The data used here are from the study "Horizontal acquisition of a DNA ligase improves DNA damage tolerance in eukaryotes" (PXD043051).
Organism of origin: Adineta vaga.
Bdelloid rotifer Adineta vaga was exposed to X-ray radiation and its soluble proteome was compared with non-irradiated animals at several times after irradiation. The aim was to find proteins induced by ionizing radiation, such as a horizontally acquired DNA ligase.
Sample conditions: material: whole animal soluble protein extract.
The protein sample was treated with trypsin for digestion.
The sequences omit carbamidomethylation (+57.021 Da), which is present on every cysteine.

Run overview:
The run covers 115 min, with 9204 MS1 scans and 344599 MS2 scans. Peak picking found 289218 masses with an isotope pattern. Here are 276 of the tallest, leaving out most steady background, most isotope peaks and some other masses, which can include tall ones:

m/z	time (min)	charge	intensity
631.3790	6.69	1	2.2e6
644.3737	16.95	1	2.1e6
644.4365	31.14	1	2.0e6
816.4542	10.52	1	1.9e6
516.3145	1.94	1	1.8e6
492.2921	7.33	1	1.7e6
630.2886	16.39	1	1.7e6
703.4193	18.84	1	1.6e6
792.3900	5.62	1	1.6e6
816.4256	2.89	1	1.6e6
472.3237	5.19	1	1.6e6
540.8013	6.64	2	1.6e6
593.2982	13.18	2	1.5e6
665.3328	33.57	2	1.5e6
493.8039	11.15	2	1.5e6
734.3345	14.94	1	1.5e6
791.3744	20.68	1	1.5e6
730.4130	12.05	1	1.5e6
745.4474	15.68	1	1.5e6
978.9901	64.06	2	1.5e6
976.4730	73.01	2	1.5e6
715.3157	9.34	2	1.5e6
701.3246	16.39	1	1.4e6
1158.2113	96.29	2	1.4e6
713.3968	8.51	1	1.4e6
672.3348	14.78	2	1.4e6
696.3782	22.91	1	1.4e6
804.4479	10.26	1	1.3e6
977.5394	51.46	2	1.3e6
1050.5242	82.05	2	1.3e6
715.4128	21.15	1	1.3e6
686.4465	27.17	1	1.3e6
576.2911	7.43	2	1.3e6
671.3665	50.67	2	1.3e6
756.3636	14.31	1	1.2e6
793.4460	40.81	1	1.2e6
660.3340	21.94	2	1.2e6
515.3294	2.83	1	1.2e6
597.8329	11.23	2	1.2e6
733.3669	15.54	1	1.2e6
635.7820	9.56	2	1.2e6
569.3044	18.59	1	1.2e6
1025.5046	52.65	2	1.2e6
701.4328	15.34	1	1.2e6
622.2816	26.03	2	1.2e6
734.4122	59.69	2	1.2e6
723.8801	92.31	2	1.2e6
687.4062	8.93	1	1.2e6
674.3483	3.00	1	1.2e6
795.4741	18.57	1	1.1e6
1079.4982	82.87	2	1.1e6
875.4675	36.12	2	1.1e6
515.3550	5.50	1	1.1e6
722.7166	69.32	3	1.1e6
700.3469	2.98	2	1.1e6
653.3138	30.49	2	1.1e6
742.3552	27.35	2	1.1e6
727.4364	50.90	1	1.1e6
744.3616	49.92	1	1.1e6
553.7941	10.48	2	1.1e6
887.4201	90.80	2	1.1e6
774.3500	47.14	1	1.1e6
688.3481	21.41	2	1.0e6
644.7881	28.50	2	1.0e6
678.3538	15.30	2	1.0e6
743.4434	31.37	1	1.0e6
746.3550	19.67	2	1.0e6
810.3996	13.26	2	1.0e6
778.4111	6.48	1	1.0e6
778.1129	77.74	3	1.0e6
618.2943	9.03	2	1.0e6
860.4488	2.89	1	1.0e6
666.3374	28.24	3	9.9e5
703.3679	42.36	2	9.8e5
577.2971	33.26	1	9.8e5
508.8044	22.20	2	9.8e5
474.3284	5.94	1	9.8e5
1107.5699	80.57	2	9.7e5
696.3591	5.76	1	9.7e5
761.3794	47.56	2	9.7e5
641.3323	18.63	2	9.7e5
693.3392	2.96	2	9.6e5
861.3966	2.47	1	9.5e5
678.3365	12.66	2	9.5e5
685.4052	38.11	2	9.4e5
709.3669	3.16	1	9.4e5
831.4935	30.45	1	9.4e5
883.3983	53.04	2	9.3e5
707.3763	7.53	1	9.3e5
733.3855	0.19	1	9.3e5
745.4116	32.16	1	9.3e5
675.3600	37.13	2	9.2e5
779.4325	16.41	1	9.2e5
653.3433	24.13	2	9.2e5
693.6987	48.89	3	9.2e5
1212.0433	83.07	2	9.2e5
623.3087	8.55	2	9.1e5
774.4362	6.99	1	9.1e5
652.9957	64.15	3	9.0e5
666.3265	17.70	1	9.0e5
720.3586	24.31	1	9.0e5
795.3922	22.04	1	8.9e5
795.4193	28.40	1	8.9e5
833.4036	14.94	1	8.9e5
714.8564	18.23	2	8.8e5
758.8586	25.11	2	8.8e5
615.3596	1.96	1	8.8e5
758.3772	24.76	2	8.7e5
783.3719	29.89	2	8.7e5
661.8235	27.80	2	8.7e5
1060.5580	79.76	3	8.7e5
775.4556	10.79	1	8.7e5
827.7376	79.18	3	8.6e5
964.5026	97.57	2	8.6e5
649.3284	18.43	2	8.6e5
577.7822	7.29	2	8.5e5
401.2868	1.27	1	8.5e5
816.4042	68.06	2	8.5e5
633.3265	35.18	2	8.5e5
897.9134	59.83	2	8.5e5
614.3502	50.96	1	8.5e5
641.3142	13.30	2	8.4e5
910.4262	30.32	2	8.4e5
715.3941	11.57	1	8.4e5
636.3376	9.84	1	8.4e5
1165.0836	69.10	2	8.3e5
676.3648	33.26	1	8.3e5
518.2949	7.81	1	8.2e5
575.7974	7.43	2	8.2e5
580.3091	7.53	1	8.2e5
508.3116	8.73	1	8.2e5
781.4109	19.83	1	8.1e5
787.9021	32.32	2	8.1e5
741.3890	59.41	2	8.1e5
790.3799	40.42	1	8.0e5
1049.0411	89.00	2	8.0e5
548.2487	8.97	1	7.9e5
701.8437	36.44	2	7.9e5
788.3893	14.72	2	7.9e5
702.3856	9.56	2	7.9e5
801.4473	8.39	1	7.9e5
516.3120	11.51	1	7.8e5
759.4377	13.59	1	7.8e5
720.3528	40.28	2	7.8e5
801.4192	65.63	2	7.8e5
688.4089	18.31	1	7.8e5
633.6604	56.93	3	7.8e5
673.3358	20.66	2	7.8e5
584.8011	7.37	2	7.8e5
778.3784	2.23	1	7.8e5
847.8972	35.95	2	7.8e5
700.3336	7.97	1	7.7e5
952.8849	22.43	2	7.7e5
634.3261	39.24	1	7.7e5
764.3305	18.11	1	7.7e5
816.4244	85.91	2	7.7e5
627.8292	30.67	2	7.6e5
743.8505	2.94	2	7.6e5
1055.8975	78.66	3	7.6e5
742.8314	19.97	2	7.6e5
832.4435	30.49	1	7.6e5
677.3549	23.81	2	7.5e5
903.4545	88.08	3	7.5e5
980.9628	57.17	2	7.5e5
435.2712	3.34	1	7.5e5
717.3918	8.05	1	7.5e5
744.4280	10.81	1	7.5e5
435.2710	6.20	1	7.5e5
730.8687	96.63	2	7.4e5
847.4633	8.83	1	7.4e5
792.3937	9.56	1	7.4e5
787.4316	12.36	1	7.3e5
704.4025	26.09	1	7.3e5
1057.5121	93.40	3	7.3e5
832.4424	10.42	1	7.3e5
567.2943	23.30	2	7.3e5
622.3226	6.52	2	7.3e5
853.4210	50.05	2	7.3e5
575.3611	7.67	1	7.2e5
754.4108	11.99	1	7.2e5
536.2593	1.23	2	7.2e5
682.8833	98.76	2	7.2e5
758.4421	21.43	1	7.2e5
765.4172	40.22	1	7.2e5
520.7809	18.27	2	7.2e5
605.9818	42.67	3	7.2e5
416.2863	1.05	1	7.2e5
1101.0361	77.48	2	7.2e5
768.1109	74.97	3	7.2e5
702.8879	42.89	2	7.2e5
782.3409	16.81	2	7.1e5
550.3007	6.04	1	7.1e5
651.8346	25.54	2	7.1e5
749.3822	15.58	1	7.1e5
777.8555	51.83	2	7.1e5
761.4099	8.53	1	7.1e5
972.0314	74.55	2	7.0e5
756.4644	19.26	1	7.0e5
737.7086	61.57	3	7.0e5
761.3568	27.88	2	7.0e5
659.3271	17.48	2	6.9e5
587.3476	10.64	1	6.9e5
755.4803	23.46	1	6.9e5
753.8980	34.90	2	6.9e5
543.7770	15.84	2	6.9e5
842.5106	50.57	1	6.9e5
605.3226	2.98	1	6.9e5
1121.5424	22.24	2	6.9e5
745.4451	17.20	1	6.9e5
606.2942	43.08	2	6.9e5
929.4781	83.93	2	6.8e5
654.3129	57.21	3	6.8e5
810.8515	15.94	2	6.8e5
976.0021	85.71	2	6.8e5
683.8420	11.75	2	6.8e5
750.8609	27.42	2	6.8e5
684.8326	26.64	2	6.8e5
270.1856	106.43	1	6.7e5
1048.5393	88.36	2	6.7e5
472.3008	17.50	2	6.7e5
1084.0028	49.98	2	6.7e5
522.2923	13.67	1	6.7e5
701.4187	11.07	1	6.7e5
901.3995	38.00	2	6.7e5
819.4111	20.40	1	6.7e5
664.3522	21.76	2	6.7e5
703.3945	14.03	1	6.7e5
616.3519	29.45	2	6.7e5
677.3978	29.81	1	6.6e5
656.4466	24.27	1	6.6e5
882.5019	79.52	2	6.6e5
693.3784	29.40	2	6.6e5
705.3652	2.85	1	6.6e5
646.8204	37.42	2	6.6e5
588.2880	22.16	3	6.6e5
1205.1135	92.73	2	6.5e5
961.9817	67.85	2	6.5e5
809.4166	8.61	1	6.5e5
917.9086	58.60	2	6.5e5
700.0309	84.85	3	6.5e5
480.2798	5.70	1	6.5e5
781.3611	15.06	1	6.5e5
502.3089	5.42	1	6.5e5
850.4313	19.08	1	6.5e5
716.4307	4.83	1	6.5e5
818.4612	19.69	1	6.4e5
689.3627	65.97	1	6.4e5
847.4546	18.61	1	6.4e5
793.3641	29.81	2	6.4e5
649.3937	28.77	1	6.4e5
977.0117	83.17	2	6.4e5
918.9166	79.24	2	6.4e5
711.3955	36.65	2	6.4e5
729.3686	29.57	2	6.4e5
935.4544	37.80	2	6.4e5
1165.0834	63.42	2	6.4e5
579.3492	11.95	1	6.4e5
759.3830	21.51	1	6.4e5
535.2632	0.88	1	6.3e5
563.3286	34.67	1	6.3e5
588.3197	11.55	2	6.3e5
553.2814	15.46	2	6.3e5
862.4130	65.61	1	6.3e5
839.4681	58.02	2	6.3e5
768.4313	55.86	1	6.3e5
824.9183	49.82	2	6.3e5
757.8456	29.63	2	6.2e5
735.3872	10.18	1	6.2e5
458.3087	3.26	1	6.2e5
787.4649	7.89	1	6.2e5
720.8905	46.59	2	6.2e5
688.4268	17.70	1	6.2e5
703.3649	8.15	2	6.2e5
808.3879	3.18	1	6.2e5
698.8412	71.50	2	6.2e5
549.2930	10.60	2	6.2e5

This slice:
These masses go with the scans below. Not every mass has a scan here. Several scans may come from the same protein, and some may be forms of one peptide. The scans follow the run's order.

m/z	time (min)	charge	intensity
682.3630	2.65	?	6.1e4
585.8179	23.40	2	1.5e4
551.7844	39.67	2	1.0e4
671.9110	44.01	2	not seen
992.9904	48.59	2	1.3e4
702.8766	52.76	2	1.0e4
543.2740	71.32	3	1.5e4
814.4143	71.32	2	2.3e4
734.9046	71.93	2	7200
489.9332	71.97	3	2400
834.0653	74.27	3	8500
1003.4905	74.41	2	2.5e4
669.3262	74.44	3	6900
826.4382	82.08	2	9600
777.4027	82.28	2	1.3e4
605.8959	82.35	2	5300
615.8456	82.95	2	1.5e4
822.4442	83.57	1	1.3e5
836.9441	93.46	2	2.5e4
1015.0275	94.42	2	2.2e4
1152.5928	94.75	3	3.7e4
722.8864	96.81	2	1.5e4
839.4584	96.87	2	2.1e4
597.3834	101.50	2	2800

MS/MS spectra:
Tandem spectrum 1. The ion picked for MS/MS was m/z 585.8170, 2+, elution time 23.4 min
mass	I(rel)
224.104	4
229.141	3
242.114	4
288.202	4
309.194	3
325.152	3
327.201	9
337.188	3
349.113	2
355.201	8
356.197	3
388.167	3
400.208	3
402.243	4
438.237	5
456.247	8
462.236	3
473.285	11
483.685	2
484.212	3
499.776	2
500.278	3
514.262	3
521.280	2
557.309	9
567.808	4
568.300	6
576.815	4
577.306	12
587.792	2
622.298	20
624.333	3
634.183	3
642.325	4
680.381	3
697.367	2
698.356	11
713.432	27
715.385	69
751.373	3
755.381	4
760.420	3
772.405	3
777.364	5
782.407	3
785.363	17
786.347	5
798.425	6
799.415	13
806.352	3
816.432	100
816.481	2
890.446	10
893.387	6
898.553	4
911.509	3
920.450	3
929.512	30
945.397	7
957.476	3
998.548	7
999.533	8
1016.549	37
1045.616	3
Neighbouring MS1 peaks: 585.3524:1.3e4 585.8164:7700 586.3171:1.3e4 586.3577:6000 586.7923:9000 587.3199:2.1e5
Proposed peptides:
  GPSLTQNANIR (firm)
From: CCR4-NOT transcription complex subunit 1 (EDS130_LOCUS15229, A0A814HCD1, Adineta ricciae)
Ions assigned: y2 at 288.202 | y3 at 402.243 | y4 at 473.285 | y6 at 715.385 | y7 at 816.432 | y8 at 929.512 | y9 at 1016.549 | y10 2+ at 557.309 | b3 at 242.114 | b4 at 355.201 | b5 at 456.247 | b7 at 698.356 | y7-H2O at 798.425 | y7-NH3 at 799.415 | y7-NH3 2+ at 400.208 | y8-H2O at 911.509 | y9-H2O at 998.548 | y9-NH3 at 999.533 | y9-H2O 2+ at 499.776 | b3-H2O at 224.104 | b4-H2O at 337.188 | b5-H2O at 438.237 | b8-H2O at 751.373 | a4 at 327.201 | precursor-H2O 2+ at 576.815 | precursor-NH3 2+ at 577.306 | y9-H2O 2+ iso1 at 500.278

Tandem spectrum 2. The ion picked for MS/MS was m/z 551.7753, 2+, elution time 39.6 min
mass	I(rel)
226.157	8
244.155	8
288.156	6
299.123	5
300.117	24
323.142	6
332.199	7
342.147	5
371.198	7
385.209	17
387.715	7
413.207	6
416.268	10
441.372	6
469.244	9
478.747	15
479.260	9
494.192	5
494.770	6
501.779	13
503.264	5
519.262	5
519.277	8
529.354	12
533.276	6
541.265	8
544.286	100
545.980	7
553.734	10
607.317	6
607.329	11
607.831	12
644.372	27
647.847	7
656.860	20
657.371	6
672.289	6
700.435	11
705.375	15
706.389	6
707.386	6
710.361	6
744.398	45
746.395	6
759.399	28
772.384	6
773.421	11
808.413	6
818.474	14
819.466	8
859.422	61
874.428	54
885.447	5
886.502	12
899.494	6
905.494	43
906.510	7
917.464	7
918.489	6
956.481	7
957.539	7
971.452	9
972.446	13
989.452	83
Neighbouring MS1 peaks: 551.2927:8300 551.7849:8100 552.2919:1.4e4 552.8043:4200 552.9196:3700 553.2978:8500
Proposed peptides:
  IDDDDLLQR (firm)
From: SMP-LTD domain-containing protein (IZO911_LOCUS27379, A0A814V422, Adineta steineri)
Ions assigned: y3 at 416.268 | y4 at 529.354 | y5 at 644.372 | y6 at 759.399 | y7 at 874.428 | y8 at 989.452 | y6-H2O 2+ at 371.198 | y8-H2O at 971.452

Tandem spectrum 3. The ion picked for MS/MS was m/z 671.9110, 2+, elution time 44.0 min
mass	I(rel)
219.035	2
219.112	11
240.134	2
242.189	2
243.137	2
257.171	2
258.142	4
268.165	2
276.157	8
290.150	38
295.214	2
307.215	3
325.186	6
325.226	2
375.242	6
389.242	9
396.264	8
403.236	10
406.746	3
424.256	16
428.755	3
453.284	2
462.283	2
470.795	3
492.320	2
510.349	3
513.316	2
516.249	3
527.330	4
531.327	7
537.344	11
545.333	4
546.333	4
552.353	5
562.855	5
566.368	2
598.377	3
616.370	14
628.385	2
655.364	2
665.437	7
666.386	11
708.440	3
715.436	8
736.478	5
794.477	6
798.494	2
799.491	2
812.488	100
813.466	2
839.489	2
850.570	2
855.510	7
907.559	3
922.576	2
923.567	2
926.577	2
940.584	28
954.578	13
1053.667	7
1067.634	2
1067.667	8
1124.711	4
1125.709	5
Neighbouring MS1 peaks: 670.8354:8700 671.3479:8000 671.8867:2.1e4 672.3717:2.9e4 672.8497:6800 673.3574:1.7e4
Proposed peptides:
  FAALKPVAGVIEK (firm)
From: SMP-LTD domain-containing protein (IZO911_LOCUS27379, A0A814V422, Adineta steineri)
Ions assigned: y2 at 276.157 | y3 at 389.242 | y5 at 545.333 | y6 at 616.370 | y7 at 715.436 | y8 at 812.488 | y8 2+ at 406.746 | y9 at 940.584 | y9 2+ at 470.795 | y10 at 1053.667 | y10 2+ at 527.330 | y11 at 1124.711 | y11 2+ at 562.855 | y12 2+ at 598.377 | b2 at 219.112 | b3 at 290.150 | b4 at 403.236 | b5 at 531.327 | b6 at 628.385 | b8 at 798.494 | b9 at 855.510 | b10 at 954.578 | b11 at 1067.667 | y2-H2O at 258.142 | y8-H2O at 794.477 | y9-H2O at 922.576 | y9-NH3 at 923.567 | y9-NH3 2+ at 462.283 | b5-H2O at 513.316 | a4 at 375.242 | a10 at 926.577 | int LK at 242.189 | int IE at 243.137 | int PVA at 268.165 | int PVAG at 325.186 | int KPV at 325.226 | int KPVA at 396.264 | int PVAGV at 424.256 | int PVAGVI at 537.344 | b8 iso1 at 799.491 | y11 iso1 at 1125.709

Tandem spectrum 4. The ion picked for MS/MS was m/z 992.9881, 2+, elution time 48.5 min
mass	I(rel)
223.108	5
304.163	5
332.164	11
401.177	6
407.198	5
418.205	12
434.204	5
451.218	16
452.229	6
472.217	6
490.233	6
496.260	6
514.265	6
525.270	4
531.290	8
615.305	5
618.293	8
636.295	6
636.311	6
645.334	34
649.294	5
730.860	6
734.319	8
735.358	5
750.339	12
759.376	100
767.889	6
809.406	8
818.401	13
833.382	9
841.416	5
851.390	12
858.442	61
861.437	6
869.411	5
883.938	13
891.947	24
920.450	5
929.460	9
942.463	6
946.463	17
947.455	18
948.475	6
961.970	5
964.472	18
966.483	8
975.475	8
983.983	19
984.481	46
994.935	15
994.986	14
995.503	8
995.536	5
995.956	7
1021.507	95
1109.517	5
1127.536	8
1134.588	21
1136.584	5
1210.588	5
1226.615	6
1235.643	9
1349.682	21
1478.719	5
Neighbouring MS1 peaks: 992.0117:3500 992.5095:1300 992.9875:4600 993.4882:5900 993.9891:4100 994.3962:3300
Proposed peptides:
  TTFTGQNTIYVNNLNER (firm)
From: fumarate hydratase (BJG266_LOCUS2544, A0A813PDW0, Adineta steineri)
Ions assigned: y2 at 304.163 | y3 at 418.205 | y4 at 531.290 | y5 at 645.334 | y6 at 759.376 | y7 at 858.442 | y8 at 1021.507 | y9 at 1134.588 | y10 at 1235.643 | y11 at 1349.682 | y13 2+ at 767.889 | y14 2+ at 818.401 | y15 2+ at 891.947 | y16 2+ at 942.463 | b4 at 451.218 | b6 at 636.295 | b7 at 750.339 | b8 at 851.390 | b9 at 964.472 | b10 at 1127.536 | b11 at 1226.615 | y3-NH3 at 401.177 | y4-NH3 at 514.265 | y7-NH3 at 841.416 | y12-NH3 2+ at 730.860 | y14-H2O 2+ at 809.406 | b3-H2O at 332.164 | b5-H2O at 490.233 | b6-H2O at 618.293 | b8-H2O at 833.382 | b9-H2O at 946.463 | b9-NH3 at 947.455 | b10-H2O at 1109.517 | precursor-H2O 2+ at 983.983 | precursor-NH3 2+ at 984.481 | int FTGQ at 434.204

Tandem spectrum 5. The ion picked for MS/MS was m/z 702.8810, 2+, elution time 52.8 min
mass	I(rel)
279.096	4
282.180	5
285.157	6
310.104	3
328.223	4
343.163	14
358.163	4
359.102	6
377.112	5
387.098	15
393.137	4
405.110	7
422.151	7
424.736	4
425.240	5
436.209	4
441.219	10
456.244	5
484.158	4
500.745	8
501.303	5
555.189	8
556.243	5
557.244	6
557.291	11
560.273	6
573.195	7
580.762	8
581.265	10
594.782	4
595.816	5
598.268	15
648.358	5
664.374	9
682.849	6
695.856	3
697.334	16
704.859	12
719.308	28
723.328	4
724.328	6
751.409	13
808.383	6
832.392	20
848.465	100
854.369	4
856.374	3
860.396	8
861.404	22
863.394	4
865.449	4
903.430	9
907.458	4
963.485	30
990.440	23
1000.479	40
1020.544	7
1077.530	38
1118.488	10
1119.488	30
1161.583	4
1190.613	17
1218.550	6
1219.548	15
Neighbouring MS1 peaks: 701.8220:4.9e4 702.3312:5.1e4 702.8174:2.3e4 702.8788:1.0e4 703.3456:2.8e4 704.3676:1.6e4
Proposed peptides:
  TLINDPSYNLVR (firm)
From: CCR4-NOT transcription complex subunit 1 (EDS130_LOCUS15229, A0A814HCD1, Adineta ricciae)
Ions assigned: y5 at 664.374 | y6 at 751.409 | y7 at 848.465 | y7 2+ at 424.736 | y8 at 963.485 | y9 at 1077.530 | y10 at 1190.613 | y10 2+ at 595.816 | b3 at 328.223 | b5 at 557.291 | b4-NH3 at 425.240 | b9-H2O at 1000.479 | int IND at 343.163 | int LIND at 456.244
Likely interfering peptide: EDCPALYDYMK, charge 2, m/z 702.80; its peaks: b3 at 405.110 | y3 at 441.219 | y4 at 556.243 | b5 at 573.195 | y5 at 719.308 | y6 at 832.392 | y7 at 903.430

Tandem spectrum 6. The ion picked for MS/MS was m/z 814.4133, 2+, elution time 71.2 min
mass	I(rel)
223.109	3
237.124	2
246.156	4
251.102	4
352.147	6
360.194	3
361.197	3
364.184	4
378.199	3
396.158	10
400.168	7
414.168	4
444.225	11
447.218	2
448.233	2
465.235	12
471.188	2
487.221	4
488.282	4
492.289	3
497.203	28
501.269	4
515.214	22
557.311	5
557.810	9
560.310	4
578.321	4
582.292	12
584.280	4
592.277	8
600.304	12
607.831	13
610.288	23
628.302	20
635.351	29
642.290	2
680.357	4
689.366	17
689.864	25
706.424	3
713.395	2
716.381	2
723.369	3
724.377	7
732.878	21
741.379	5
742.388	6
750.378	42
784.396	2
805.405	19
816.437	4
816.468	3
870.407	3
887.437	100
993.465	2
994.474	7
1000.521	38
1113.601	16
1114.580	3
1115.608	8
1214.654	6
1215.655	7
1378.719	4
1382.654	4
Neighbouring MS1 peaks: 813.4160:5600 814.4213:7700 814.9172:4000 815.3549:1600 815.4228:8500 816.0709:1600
Proposed peptides:
  YSYTLIHDFLEAR (firm)
From: SMP-LTD domain-containing protein (IZO911_LOCUS27379, A0A814V422, Adineta steineri)
Ions assigned: y2 at 246.156 | y4 at 488.282 | y5 at 635.351 | y6 at 750.378 | y7 at 887.437 | y7 2+ at 444.225 | y8 at 1000.521 | y9 at 1113.601 | y9 2+ at 557.311 | y10 at 1214.654 | y10 2+ at 607.831 | y11 2+ at 689.366 | y12 2+ at 732.878 | b2 at 251.102 | b3 at 414.168 | b4 at 515.214 | b5 at 628.302 | b6 at 741.379 | b8 at 993.465 | b11 at 1382.654 | y7-NH3 at 870.407 | y11-H2O 2+ at 680.357 | b3-H2O at 396.158 | b4-H2O at 497.203 | b5-H2O at 610.288 | b6-H2O at 723.369 | a2 at 223.109 | a4 at 487.221 | a5 at 600.304 | precursor-H2O 2+ at 805.405 | int SYT at 352.147 | int YTL-H2O at 360.194 | int YTL at 378.199 | int SYTL at 465.235 | y11 2+ iso1 at 689.864 | y10 iso1 at 1215.655

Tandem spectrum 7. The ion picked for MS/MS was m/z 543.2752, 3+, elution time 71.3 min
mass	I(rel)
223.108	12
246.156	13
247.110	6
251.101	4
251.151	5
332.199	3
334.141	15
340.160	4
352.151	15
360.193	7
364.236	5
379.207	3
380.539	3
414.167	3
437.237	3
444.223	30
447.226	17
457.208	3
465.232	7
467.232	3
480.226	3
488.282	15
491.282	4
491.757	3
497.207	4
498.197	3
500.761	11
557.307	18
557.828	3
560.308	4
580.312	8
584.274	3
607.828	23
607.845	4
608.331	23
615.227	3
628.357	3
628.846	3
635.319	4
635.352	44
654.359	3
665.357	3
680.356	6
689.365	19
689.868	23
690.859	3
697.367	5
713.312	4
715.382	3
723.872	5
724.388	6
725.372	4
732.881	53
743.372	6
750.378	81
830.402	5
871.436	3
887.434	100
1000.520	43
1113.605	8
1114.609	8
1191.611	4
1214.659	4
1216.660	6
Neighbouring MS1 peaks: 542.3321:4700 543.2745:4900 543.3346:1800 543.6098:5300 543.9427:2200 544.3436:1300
Same neutral mass as scan 6, in a different charge state and at about the same time. Shared peaks include scan 6's y7 2+, y8, y9, y9 2+, y10, y10 2+, y11 2+ and y12 2+.
Proposed peptides:
  YSYTLIHDFLEAR (firm)
From: SMP-LTD domain-containing protein (IZO911_LOCUS27379, A0A814V422, Adineta steineri)
Ions assigned: y2 at 246.156 | y4 at 488.282 | y5 at 635.352 | y6 at 750.378 | y7 at 887.434 | y7 2+ at 444.223 | y8 at 1000.520 | y8 2+ at 500.761 | y9 at 1113.605 | y9 2+ at 557.307 | y10 at 1214.659 | y10 2+ at 607.828 | y11 2+ at 689.365 | y12 2+ at 732.881 | b2 at 251.101 | b3 at 414.167 | y8-H2O 2+ at 491.757 | y11-H2O 2+ at 680.356 | y12-H2O 2+ at 723.872 | b4-H2O at 497.207 | a2 at 223.108 | int IH at 251.151 | int SYT-H2O at 334.141 | int SYT at 352.151 | int LIH at 364.236 | int SYTL at 465.232 | y10 2+ iso1 at 608.331 | y11 2+ iso1 at 689.868 | y9 iso1 at 1114.609

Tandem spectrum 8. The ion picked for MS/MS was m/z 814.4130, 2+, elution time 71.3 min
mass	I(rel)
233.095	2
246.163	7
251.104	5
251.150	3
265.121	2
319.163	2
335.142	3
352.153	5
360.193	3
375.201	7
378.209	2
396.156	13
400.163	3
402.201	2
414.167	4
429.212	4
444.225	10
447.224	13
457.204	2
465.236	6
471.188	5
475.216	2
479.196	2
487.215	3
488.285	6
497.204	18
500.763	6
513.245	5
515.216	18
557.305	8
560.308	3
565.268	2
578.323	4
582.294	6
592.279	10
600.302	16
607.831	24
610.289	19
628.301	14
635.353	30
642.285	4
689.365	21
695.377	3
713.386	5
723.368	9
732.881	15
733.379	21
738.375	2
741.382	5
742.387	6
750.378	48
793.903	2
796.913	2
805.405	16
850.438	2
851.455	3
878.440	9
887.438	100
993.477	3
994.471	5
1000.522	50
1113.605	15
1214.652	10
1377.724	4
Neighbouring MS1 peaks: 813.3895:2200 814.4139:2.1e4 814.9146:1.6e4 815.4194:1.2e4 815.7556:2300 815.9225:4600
The same precursor as scan 6 and at about the same time. Recurring here: that scan's y7 2+, y8, y9, y9 2+, y10, y10 2+, y11 2+ and y12 2+.
Proposed peptides:
  YSYTLIHDFLEAR (firm)
From: SMP-LTD domain-containing protein (IZO911_LOCUS27379, A0A814V422, Adineta steineri)
Ions assigned: y3 at 375.201 | y4 at 488.285 | y5 at 635.353 | y6 at 750.378 | y7 at 887.438 | y7 2+ at 444.225 | y8 at 1000.522 | y8 2+ at 500.763 | y9 at 1113.605 | y9 2+ at 557.305 | y10 at 1214.652 | y10 2+ at 607.831 | y11 at 1377.724 | y11 2+ at 689.365 | y12 2+ at 732.881 | b2 at 251.104 | b3 at 414.167 | b4 at 515.216 | b5 at 628.301 | b6 at 741.382 | b7 at 878.440 | b8 at 993.477 | b2-H2O at 233.095 | b3-H2O at 396.156 | b4-H2O at 497.204 | b5-H2O at 610.289 | b6-H2O at 723.368 | a5 at 600.302 | a6 at 713.386 | precursor-H2O 2+ at 805.405 | int IH at 251.150 | int YT at 265.121 | int SYT at 352.153 | int HDF at 400.163 | int SYTL at 465.236 | int IHDF at 513.245 | y12 2+ iso1 at 733.379

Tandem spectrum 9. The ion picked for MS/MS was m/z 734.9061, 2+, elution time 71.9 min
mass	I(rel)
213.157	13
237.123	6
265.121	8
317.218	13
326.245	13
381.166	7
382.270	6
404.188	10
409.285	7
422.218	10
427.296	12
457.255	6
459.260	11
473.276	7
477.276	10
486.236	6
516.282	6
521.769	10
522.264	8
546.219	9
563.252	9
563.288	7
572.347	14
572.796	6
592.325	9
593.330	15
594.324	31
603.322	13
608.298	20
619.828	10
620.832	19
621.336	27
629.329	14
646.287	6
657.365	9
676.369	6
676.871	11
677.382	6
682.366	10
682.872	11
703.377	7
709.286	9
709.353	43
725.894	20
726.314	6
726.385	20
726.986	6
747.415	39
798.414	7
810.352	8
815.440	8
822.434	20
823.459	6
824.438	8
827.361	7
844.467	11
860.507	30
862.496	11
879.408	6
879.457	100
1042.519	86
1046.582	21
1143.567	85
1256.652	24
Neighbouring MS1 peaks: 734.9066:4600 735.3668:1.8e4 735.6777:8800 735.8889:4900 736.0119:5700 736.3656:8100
Proposed peptides:
  NLGHWLGMITIGR picked at isotope +1 (firm)
From: CCR4-NOT transcription complex subunit 1 (EDS130_LOCUS15229, A0A814HCD1, Adineta ricciae)
Ions assigned: y7 at 747.415 | y8 at 860.507 | y9 at 1046.582 | y10 2+ at 592.325 | y11 2+ at 620.832 | y12 2+ at 677.382 | b4 at 422.218 | b5 at 608.298 | b6-H2O at 703.377 | precursor-NH3 2+ at 725.894 | y11 2+ iso1 at 621.336

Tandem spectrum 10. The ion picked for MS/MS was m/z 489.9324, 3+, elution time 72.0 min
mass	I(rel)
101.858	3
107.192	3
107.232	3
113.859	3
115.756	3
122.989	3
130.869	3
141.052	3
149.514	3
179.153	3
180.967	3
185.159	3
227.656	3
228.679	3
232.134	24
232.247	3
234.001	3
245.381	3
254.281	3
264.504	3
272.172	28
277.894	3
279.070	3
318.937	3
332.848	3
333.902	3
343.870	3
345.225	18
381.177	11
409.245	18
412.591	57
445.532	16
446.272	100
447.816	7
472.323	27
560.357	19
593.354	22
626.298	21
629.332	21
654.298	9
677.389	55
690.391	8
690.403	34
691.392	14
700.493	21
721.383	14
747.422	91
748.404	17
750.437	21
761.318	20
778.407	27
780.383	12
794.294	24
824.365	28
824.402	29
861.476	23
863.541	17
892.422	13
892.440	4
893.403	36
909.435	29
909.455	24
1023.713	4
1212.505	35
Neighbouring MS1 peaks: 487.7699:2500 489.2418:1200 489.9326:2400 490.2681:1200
Proposed peptides:
  NLGHWLGMITIGR (firm)
From: CCR4-NOT transcription complex subunit 1 (EDS130_LOCUS15229, A0A814HCD1, Adineta ricciae)
Ions assigned: y3 at 345.225 | y4 at 446.272 | y6 at 690.391 | y7 at 747.422 | y12 2+ at 677.389 | b6 at 721.383 | b7 at 778.407 | b8 at 909.435 | b8-NH3 at 892.422

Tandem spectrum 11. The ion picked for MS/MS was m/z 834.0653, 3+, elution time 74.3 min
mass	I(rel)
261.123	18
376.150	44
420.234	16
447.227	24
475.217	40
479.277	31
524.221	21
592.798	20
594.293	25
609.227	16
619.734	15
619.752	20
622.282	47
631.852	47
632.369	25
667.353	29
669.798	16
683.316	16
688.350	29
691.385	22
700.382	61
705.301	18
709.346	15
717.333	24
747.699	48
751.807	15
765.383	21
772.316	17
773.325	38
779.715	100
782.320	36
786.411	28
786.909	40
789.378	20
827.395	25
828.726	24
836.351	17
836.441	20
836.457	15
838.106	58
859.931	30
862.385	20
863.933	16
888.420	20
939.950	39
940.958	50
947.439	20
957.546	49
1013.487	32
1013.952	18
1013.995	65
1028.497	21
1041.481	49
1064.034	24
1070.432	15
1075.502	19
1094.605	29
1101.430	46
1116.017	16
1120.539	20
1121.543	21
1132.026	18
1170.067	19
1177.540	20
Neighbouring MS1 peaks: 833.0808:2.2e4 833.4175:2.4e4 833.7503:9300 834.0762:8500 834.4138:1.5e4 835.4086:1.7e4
Proposed peptides:
  YPDVFCFGDHPAHPVLIDCLK (firm)
From: a variant or close relative of CCR4-NOT transcription complex subunit 1 (EDS130_LOCUS15229, A0A814HCD1, Adineta ricciae)
Ions assigned: y3 at 420.234 | y8 at 957.546 | y8 2+ at 479.277 | y9 at 1094.605 | y11 2+ at 631.852 | y12 2+ at 700.382 | y14 2+ at 786.411 | y15 2+ at 859.931 | y16 2+ at 939.950 | y17 2+ at 1013.487 | y19 2+ at 1120.539 | y20 3+ at 779.715 | b2 at 261.123 | b3 at 376.150 | b4 at 475.217 | b5 at 622.282 | b6 at 782.320 | b9 at 1101.430 | b10 2+ at 619.752 | b13 2+ at 772.316 | b20 2+ at 1177.540 | y12-H2O 2+ at 691.385 | a4 at 447.227 | a5 at 594.293 | y14 2+ iso1 at 786.909 | y17 2+ iso1 at 1013.995

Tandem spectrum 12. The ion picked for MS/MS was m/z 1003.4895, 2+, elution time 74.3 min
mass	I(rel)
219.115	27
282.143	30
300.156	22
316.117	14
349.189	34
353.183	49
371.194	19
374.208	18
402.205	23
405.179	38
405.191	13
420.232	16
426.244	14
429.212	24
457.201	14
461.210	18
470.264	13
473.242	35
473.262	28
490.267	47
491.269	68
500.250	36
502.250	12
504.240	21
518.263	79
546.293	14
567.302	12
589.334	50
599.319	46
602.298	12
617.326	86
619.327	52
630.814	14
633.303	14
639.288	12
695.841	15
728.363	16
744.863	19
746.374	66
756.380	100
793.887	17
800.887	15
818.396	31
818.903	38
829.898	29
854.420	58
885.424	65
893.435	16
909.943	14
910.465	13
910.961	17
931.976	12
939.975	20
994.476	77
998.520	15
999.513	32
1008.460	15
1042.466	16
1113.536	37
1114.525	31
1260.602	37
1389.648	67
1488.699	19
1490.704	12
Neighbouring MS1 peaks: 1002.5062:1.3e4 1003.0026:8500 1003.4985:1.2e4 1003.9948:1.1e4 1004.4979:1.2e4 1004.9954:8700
Proposed peptides:
  EGIAFVEFDLEHQAAMAK (firm)
From: a variant or close relative of fumarate hydratase (BJG266_LOCUS2544, A0A813PDW0, Adineta steineri)
Ions assigned: y3 at 349.189 | y4 at 420.232 | y5 at 491.269 | y6 at 619.327 | y7 at 756.380 | y8 at 885.424 | y9 at 998.520 | y10 at 1113.536 | y11 at 1260.602 | y11 2+ at 630.814 | y12 at 1389.648 | y13 at 1488.699 | y13 2+ at 744.863 | y14 2+ at 818.396 | y16 2+ at 910.465 | b3 at 300.156 | b4 at 371.194 | b5 at 518.263 | b6 at 617.326 | b7 at 746.374 | b8 at 893.435 | b9 at 1008.460 | b14 2+ at 793.887 | y6-NH3 at 602.298 | b3-H2O at 282.143 | b4-H2O at 353.183 | b5-H2O at 500.250 | b6-H2O at 599.319 | b7-H2O at 728.363 | a5 at 490.267 | a6 at 589.334 | precursor-H2O 2+ at 994.476 | int AF at 219.115 | y14 2+ iso1 at 818.903 | y16 2+ iso1 at 910.961

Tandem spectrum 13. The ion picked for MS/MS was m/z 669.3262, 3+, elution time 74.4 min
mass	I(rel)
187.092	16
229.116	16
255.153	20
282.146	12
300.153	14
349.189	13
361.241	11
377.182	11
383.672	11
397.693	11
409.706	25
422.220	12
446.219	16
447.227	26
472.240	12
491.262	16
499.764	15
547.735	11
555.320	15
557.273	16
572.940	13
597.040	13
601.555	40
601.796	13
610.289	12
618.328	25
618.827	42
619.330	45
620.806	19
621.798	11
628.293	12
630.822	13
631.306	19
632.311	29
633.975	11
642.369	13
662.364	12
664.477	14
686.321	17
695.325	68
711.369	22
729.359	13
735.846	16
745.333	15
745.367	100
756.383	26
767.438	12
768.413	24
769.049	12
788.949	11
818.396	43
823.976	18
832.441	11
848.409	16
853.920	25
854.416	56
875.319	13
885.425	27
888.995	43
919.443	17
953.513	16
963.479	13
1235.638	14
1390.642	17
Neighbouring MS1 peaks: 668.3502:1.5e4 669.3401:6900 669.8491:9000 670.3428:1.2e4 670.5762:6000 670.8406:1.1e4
The same neutral mass as scan 12, at another charge and at about the same time. The peaks in common include that scan's b3, y3, y5, y6, y7, y8 and y14 2+.
Proposed peptides:
  EGIAFVEFDLEHQAAMAK (firm)
From: a variant or close relative of fumarate hydratase (BJG266_LOCUS2544, A0A813PDW0, Adineta steineri)
Ions assigned: y3 at 349.189 | y5 at 491.262 | y6 at 619.330 | y7 at 756.383 | y8 at 885.425 | y9 2+ at 499.764 | y10 2+ at 557.273 | y12 2+ at 695.325 | y14 2+ at 818.396 | y15 2+ at 853.920 | b3 at 300.153 | y11-H2O 2+ at 621.798 | y12-H2O 2+ at 686.321 | y13-H2O 2+ at 735.846 | b3-H2O at 282.146 | int AFVE at 447.227

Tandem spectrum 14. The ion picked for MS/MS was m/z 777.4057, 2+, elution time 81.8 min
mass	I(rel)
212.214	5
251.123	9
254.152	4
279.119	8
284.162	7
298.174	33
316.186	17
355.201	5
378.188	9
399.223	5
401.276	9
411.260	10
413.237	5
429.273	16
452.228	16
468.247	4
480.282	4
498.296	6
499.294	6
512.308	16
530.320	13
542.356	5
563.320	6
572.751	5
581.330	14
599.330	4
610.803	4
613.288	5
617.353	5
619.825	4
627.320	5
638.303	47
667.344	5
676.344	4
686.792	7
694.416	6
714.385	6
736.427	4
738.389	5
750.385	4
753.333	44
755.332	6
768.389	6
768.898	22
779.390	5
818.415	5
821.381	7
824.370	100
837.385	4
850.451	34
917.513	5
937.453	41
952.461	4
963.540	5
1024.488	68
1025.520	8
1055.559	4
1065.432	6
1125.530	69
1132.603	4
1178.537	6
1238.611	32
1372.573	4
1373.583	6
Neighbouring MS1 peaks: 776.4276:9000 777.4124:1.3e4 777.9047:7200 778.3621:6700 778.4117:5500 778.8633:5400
Proposed peptides:
  TTLLTSLADWYNR (firm)
From: CCR4-NOT transcription complex subunit 1 (EDS130_LOCUS15229, A0A814HCD1, Adineta ricciae)
Ions assigned: y3 at 452.228 | y4 at 638.303 | y5 at 753.333 | y6 at 824.370 | y7 at 937.453 | y8 at 1024.488 | y9 at 1125.530 | y10 at 1238.611 | y11 2+ at 676.344 | b3 at 316.186 | b4 at 429.273 | b5 at 530.320 | b6 at 617.353 | y10-H2O 2+ at 610.803 | y11-H2O 2+ at 667.344 | b3-H2O at 298.174 | b4-H2O at 411.260 | b5-H2O at 512.308 | b6-H2O at 599.330 | a4 at 401.276 | precursor-H2O 2+ at 768.389 | precursor-NH3 2+ at 768.898

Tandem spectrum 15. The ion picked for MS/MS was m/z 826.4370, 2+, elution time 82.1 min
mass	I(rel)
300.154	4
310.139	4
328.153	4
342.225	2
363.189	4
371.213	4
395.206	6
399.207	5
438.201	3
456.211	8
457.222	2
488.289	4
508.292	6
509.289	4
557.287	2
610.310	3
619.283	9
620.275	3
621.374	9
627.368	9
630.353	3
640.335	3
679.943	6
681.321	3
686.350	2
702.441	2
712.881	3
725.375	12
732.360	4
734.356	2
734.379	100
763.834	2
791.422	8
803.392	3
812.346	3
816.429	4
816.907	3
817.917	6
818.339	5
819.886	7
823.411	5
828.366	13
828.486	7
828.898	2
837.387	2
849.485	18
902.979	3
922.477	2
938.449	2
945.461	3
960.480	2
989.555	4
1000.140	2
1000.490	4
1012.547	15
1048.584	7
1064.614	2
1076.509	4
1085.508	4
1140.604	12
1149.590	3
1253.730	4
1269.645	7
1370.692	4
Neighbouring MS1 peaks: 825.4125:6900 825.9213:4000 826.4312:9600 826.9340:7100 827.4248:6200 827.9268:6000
Proposed peptides:
  ALPTEQYIDLLYGR (firm)
From: CCR4-NOT transcription complex subunit 1 (EDS130_LOCUS15229, A0A814HCD1, Adineta ricciae)
Ions assigned: y3 at 395.206 | y4 at 508.292 | y5 at 621.374 | y7 at 849.485 | y8 at 1012.547 | y9 at 1140.604 | y10 at 1269.645 | y11 at 1370.692 | y12 2+ at 734.379 | b6 at 640.335 | b7 at 803.392 | y12-H2O 2+ at 725.375 | precursor-NH3 2+ at 817.917 | int PTE-H2O at 310.139 | int PTE at 328.153 | int PTEQ at 456.211 | int PTEQYI at 732.360

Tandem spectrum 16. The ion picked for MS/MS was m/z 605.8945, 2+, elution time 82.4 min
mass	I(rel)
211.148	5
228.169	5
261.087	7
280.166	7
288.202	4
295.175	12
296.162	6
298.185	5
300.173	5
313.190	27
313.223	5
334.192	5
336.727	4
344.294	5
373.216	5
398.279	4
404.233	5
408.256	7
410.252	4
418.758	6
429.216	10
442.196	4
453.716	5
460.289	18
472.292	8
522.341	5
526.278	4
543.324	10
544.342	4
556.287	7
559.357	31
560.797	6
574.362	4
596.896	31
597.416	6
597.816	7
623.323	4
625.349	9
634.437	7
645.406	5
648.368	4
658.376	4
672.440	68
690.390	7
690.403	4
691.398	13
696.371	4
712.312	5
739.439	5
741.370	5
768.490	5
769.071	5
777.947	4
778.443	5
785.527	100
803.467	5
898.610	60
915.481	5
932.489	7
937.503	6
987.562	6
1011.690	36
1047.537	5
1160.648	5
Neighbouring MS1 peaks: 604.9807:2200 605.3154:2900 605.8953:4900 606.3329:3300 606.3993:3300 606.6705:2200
Proposed peptides:
  QALILLVTALR (firm)
From: CCR4-NOT transcription complex subunit 1 (EDS130_LOCUS15229, A0A814HCD1, Adineta ricciae)
Ions assigned: y2 at 288.202 | y4 at 460.289 | y5 at 559.357 | y6 at 672.440 | y6 2+ at 336.727 | y7 at 785.527 | y8 at 898.610 | y9 at 1011.690 | b3 at 313.190 | y7-NH3 at 768.490 | b3-H2O at 295.175 | b3-NH3 at 296.162 | b4-H2O at 408.256 | b6-H2O at 634.437 | precursor-H2O 2+ at 596.896

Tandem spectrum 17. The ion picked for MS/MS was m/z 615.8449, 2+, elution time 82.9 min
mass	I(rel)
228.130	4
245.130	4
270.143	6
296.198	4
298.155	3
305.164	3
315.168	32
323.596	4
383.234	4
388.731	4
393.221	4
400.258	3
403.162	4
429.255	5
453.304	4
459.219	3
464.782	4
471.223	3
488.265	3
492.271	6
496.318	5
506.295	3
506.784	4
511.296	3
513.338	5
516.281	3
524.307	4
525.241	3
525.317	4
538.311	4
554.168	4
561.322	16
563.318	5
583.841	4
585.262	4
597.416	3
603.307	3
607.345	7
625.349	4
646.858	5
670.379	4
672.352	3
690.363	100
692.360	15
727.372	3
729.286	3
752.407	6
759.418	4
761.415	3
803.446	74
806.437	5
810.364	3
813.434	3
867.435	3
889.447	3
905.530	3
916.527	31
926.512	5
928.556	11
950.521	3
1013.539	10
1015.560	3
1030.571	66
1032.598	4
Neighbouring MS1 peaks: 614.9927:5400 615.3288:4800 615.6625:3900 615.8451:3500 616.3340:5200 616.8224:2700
Proposed peptides:
  SLNLIECLLR (firm)
From: CCR4-NOT transcription complex subunit 1 (EDS130_LOCUS15229, A0A814HCD1, Adineta ricciae)
Ions assigned: y4 at 561.322 | y5 at 690.363 | y6 at 803.446 | y7 at 916.527 | y8 at 1030.571 | b3 at 315.168 | b6 at 670.379 | y5-H2O at 672.352 | y6-H2O 2+ at 393.221 | y8-NH3 at 1013.539 | y8-H2O 2+ at 506.784 | b5-NH3 at 524.307

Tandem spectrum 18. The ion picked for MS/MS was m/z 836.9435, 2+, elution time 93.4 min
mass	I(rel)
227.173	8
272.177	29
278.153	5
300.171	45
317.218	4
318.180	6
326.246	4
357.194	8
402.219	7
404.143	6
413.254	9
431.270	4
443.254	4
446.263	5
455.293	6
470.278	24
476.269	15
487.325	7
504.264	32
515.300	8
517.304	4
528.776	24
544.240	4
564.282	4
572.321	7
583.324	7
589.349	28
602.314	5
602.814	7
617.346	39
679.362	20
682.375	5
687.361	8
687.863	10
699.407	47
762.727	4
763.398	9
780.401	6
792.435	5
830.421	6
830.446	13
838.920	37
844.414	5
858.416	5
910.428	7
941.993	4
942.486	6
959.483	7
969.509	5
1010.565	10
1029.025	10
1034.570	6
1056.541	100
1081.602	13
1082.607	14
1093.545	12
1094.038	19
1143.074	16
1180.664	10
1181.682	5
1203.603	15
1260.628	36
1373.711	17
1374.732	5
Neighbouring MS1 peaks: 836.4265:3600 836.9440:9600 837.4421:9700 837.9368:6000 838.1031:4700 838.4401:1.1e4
Proposed peptides:
  IWIGFPEMPDLNLK (firm)
From: SMP-LTD domain-containing protein (IZO911_LOCUS27379, A0A814V422, Adineta steineri)
Ions assigned: y4 at 487.325 | y6 at 699.407 | y7 at 830.446 | y8 at 959.483 | y9 at 1056.541 | y9 2+ at 528.776 | y10 at 1203.603 | y10 2+ at 602.314 | y11 at 1260.628 | y12 at 1373.711 | y12 2+ at 687.361 | y13 2+ at 780.401 | b2 at 300.171 | b3 at 413.254 | b4 at 470.278 | b5 at 617.346 | y6-NH3 at 682.375 | a2 at 272.177 | a5 at 589.349 | int IGF at 318.180 | int WIG at 357.194 | int WIGF at 504.264 | y12 2+ iso1 at 687.863
Likely interfering peptide: IIVESSNDVCTIVAGGVTLHEAVK, charge 3, m/z 837.78; its peaks: y3 at 317.218 | b3 at 326.246 | y4 at 446.263 | y5 at 583.324 | b8 at 858.416 | y10 at 1010.565 | y11 at 1081.602 | y12 at 1180.664

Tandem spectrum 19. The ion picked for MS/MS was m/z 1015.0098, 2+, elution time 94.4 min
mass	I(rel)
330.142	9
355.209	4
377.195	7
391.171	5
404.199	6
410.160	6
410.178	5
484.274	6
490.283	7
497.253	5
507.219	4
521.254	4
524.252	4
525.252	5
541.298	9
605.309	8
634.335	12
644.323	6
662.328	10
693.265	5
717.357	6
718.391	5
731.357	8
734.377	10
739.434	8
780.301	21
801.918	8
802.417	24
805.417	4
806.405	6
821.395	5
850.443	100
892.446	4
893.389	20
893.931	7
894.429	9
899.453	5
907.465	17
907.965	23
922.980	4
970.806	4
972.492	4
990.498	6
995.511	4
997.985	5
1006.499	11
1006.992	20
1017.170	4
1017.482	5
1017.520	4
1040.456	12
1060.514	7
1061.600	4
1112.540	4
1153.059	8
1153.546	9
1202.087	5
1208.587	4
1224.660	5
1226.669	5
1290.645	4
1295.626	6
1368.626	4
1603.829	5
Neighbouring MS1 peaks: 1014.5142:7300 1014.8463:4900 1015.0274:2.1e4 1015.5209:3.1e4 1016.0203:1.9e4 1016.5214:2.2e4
Proposed peptides:
  TNNPPPISVDEFLDIMAR (firm)
From: a variant or close relative of CCR4-NOT transcription complex subunit 1 (EDS130_LOCUS15229, A0A814HCD1, Adineta ricciae)
Ions assigned: y3 at 377.195 | y4 at 490.283 | y5 at 605.309 | y6 at 718.391 | y10 at 1208.587 | y11 at 1295.626 | y14 2+ at 801.918 | y15 2+ at 850.443 | y16 2+ at 907.465 | b3 at 330.142 | b5 at 524.252 | b7 at 734.377 | b4-NH3 at 410.160 | b5-NH3 at 507.219 | b7-NH3 at 717.357 | b10-H2O at 1017.482 | precursor-NH3 2+ at 1006.499 | y16 2+ iso1 at 907.965 | precursor-NH3 2+ iso1 at 1006.992

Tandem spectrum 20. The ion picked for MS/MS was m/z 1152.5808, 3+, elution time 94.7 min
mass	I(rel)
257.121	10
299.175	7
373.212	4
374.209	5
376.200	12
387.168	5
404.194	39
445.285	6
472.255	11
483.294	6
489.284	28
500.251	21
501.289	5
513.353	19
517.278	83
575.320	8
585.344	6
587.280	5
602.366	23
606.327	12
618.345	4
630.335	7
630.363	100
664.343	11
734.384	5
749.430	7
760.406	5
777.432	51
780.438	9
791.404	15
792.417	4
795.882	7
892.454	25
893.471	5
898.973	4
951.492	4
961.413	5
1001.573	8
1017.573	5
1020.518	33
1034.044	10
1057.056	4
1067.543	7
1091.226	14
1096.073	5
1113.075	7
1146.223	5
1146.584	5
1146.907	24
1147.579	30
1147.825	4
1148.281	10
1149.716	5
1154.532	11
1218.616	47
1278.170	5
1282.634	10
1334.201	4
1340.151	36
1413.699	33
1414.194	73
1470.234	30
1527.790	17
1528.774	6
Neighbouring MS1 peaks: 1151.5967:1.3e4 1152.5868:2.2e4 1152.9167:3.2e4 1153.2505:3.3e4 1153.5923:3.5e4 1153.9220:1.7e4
Proposed peptides:
  GQAFIIFDQPDSAAQALTSMQSFPLYDKPLR (good)
From: fumarate hydratase (BJG266_LOCUS2544, A0A813PDW0, Adineta steineri)
Ions assigned: y4 at 513.353 | y8 at 1001.573 | y8 2+ at 501.289 | y10 2+ at 618.345 | y13 2+ at 791.404 | y22 2+ at 1218.616 | y23 2+ at 1282.634 | y24 2+ at 1340.151 | y25 2+ at 1413.699 | y26 2+ at 1470.234 | b3 at 257.121 | b4 at 404.194 | b5 at 517.278 | b6 at 630.363 | b7 at 777.432 | b8 at 892.454 | b9 at 1020.518 | b4-NH3 at 387.168 | b5-NH3 at 500.251 | b7-NH3 at 760.406 | a4 at 376.200 | a5 at 489.284 | a6 at 602.366 | a7 at 749.430 | precursor-H2O 3+ at 1146.584 | precursor-NH3 3+ at 1146.907 | int PLY at 374.209 | y25 2+ iso1 at 1414.194

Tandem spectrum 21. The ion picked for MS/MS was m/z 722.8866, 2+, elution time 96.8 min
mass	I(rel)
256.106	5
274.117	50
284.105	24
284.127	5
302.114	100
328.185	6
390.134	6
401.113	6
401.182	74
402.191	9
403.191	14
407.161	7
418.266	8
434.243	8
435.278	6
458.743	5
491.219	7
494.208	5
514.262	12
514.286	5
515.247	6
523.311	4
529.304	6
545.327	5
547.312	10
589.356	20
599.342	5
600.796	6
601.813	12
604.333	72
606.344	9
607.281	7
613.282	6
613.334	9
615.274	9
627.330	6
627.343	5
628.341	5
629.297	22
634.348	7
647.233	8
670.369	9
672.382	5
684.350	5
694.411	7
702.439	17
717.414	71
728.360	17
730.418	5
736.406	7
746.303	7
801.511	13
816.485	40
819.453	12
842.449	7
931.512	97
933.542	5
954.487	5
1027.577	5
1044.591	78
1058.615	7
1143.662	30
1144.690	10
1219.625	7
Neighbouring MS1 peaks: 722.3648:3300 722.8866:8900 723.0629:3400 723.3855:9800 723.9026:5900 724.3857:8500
Proposed peptides:
  DWVIDVIGEIASK (firm)
From: SMP-LTD domain-containing protein (IZO911_LOCUS27379, A0A814V422, Adineta steineri)
Ions assigned: y4 at 418.266 | y5 at 547.312 | y6 at 604.333 | y7 at 717.414 | y8 at 816.485 | y9 at 931.512 | y10 at 1044.591 | y11 at 1143.662 | b2 at 302.114 | b3 at 401.182 | b4 at 514.262 | b5 at 629.297 | b6 at 728.360 | y5-H2O at 529.304 | y10-NH3 at 1027.577 | y10-NH3 2+ at 514.286 | b2-H2O at 284.105 | a2 at 274.117 | int VID at 328.185

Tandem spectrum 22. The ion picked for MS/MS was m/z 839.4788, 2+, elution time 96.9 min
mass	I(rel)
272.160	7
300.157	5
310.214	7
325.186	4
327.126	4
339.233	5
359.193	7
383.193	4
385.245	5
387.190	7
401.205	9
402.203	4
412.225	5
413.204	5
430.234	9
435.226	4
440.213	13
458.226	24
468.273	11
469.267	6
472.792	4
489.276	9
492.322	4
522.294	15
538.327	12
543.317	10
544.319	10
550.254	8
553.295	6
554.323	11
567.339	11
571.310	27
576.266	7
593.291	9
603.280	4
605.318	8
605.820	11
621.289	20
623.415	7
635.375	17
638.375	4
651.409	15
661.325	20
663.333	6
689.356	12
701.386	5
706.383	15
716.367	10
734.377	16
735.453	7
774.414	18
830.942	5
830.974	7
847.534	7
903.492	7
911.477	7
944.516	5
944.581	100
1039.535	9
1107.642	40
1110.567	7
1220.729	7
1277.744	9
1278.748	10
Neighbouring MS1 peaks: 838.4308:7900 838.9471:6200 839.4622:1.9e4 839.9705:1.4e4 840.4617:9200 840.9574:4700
Proposed peptides: unknown

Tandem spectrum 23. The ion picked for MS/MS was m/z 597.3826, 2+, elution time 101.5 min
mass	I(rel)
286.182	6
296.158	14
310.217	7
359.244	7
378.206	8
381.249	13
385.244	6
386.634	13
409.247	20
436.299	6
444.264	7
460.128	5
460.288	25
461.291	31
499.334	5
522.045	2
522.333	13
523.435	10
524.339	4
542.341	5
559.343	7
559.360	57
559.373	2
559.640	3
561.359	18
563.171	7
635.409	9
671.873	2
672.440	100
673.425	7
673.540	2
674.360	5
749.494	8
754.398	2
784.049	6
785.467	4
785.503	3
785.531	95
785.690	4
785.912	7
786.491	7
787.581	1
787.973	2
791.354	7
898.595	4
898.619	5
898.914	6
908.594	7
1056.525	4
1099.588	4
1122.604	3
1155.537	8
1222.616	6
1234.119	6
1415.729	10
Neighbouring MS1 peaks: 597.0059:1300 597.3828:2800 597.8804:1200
Against scan 16, this peptide measures about 17.02 Da lighter. Recurring here: that scan's y4, y5, y6, y7 and y8. Shifted by that mass: scan 16's b3 to 296.158.
Proposed peptides:
  [Gln->pyro-Glu]-QALILLVTALR (firm)
From: CCR4-NOT transcription complex subunit 1 (EDS130_LOCUS15229, A0A814HCD1, Adineta ricciae)
Ions assigned: y3 at 359.244 | y4 at 460.288 | y5 at 559.360 | y6 at 672.440 | y7 at 785.531 | y8 at 898.619 | b3 at 296.158 | b4 at 409.247 | b5 at 522.333 | b6 at 635.409 | y5-NH3 at 542.341 | int LVTA at 385.244

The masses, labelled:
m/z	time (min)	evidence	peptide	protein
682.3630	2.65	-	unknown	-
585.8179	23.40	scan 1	GPSLTQNANIR	CCR4-NOT transcription complex subunit 1 (A0A814HCD1)
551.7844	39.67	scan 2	IDDDDLLQR	SMP-LTD domain-containing protein (A0A814V422)
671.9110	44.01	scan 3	FAALKPVAGVIEK	SMP-LTD domain-containing protein (A0A814V422)
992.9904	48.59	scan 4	TTFTGQNTIYVNNLNER	fumarate hydratase (A0A813PDW0)
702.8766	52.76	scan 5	TLINDPSYNLVR	CCR4-NOT transcription complex subunit 1 (A0A814HCD1)
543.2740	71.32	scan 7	YSYTLIHDFLEAR	SMP-LTD domain-containing protein (A0A814V422)
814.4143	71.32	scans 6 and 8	YSYTLIHDFLEAR	SMP-LTD domain-containing protein (A0A814V422)
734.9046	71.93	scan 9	NLGHWLGMITIGR picked at isotope +1	CCR4-NOT transcription complex subunit 1 (A0A814HCD1)
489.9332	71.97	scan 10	NLGHWLGMITIGR	CCR4-NOT transcription complex subunit 1 (A0A814HCD1)
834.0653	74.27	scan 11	YPDVFCFGDHPAHPVLIDCLK	a variant or close relative of CCR4-NOT transcription complex subunit 1 (A0A814HCD1)
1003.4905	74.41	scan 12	EGIAFVEFDLEHQAAMAK	a variant or close relative of fumarate hydratase (A0A813PDW0)
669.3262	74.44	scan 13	EGIAFVEFDLEHQAAMAK	a variant or close relative of fumarate hydratase (A0A813PDW0)
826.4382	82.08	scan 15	ALPTEQYIDLLYGR	CCR4-NOT transcription complex subunit 1 (A0A814HCD1)
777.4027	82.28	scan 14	TTLLTSLADWYNR	CCR4-NOT transcription complex subunit 1 (A0A814HCD1)
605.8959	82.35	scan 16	QALILLVTALR	CCR4-NOT transcription complex subunit 1 (A0A814HCD1)
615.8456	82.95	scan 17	SLNLIECLLR	CCR4-NOT transcription complex subunit 1 (A0A814HCD1)
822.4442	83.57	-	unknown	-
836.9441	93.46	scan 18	IWIGFPEMPDLNLK	SMP-LTD domain-containing protein (A0A814V422)
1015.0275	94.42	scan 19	TNNPPPISVDEFLDIMAR	a variant or close relative of CCR4-NOT transcription complex subunit 1 (A0A814HCD1)
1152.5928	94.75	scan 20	GQAFIIFDQPDSAAQALTSMQSFPLYDKPLR	fumarate hydratase (A0A813PDW0)
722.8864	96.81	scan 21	DWVIDVIGEIASK	SMP-LTD domain-containing protein (A0A814V422)
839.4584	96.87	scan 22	unknown	-
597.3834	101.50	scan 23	[Gln->pyro-Glu]-QALILLVTALR	CCR4-NOT transcription complex subunit 1 (A0A814HCD1)

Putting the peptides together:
- Scans 1, 5, 9, 10, 11, 14, 15, 16, 17, 19 and 23: 9 peptides of CCR4-NOT transcription complex subunit 1 (EDS130_LOCUS15229, A0A814HCD1, Adineta ricciae) or of its close relatives.
- Scans 2, 3, 6, 7, 8, 18 and 21: 5 peptides of SMP-LTD domain-containing protein (IZO911_LOCUS27379, A0A814V422, Adineta steineri). These scans cover residues 735-743, 778-790, 821-834, 844-856 and 880-892 of its 958 residues.
- Scans 4, 12, 13 and 20: 3 peptides of fumarate hydratase (BJG266_LOCUS2544, A0A813PDW0, Adineta steineri) or of its close relatives.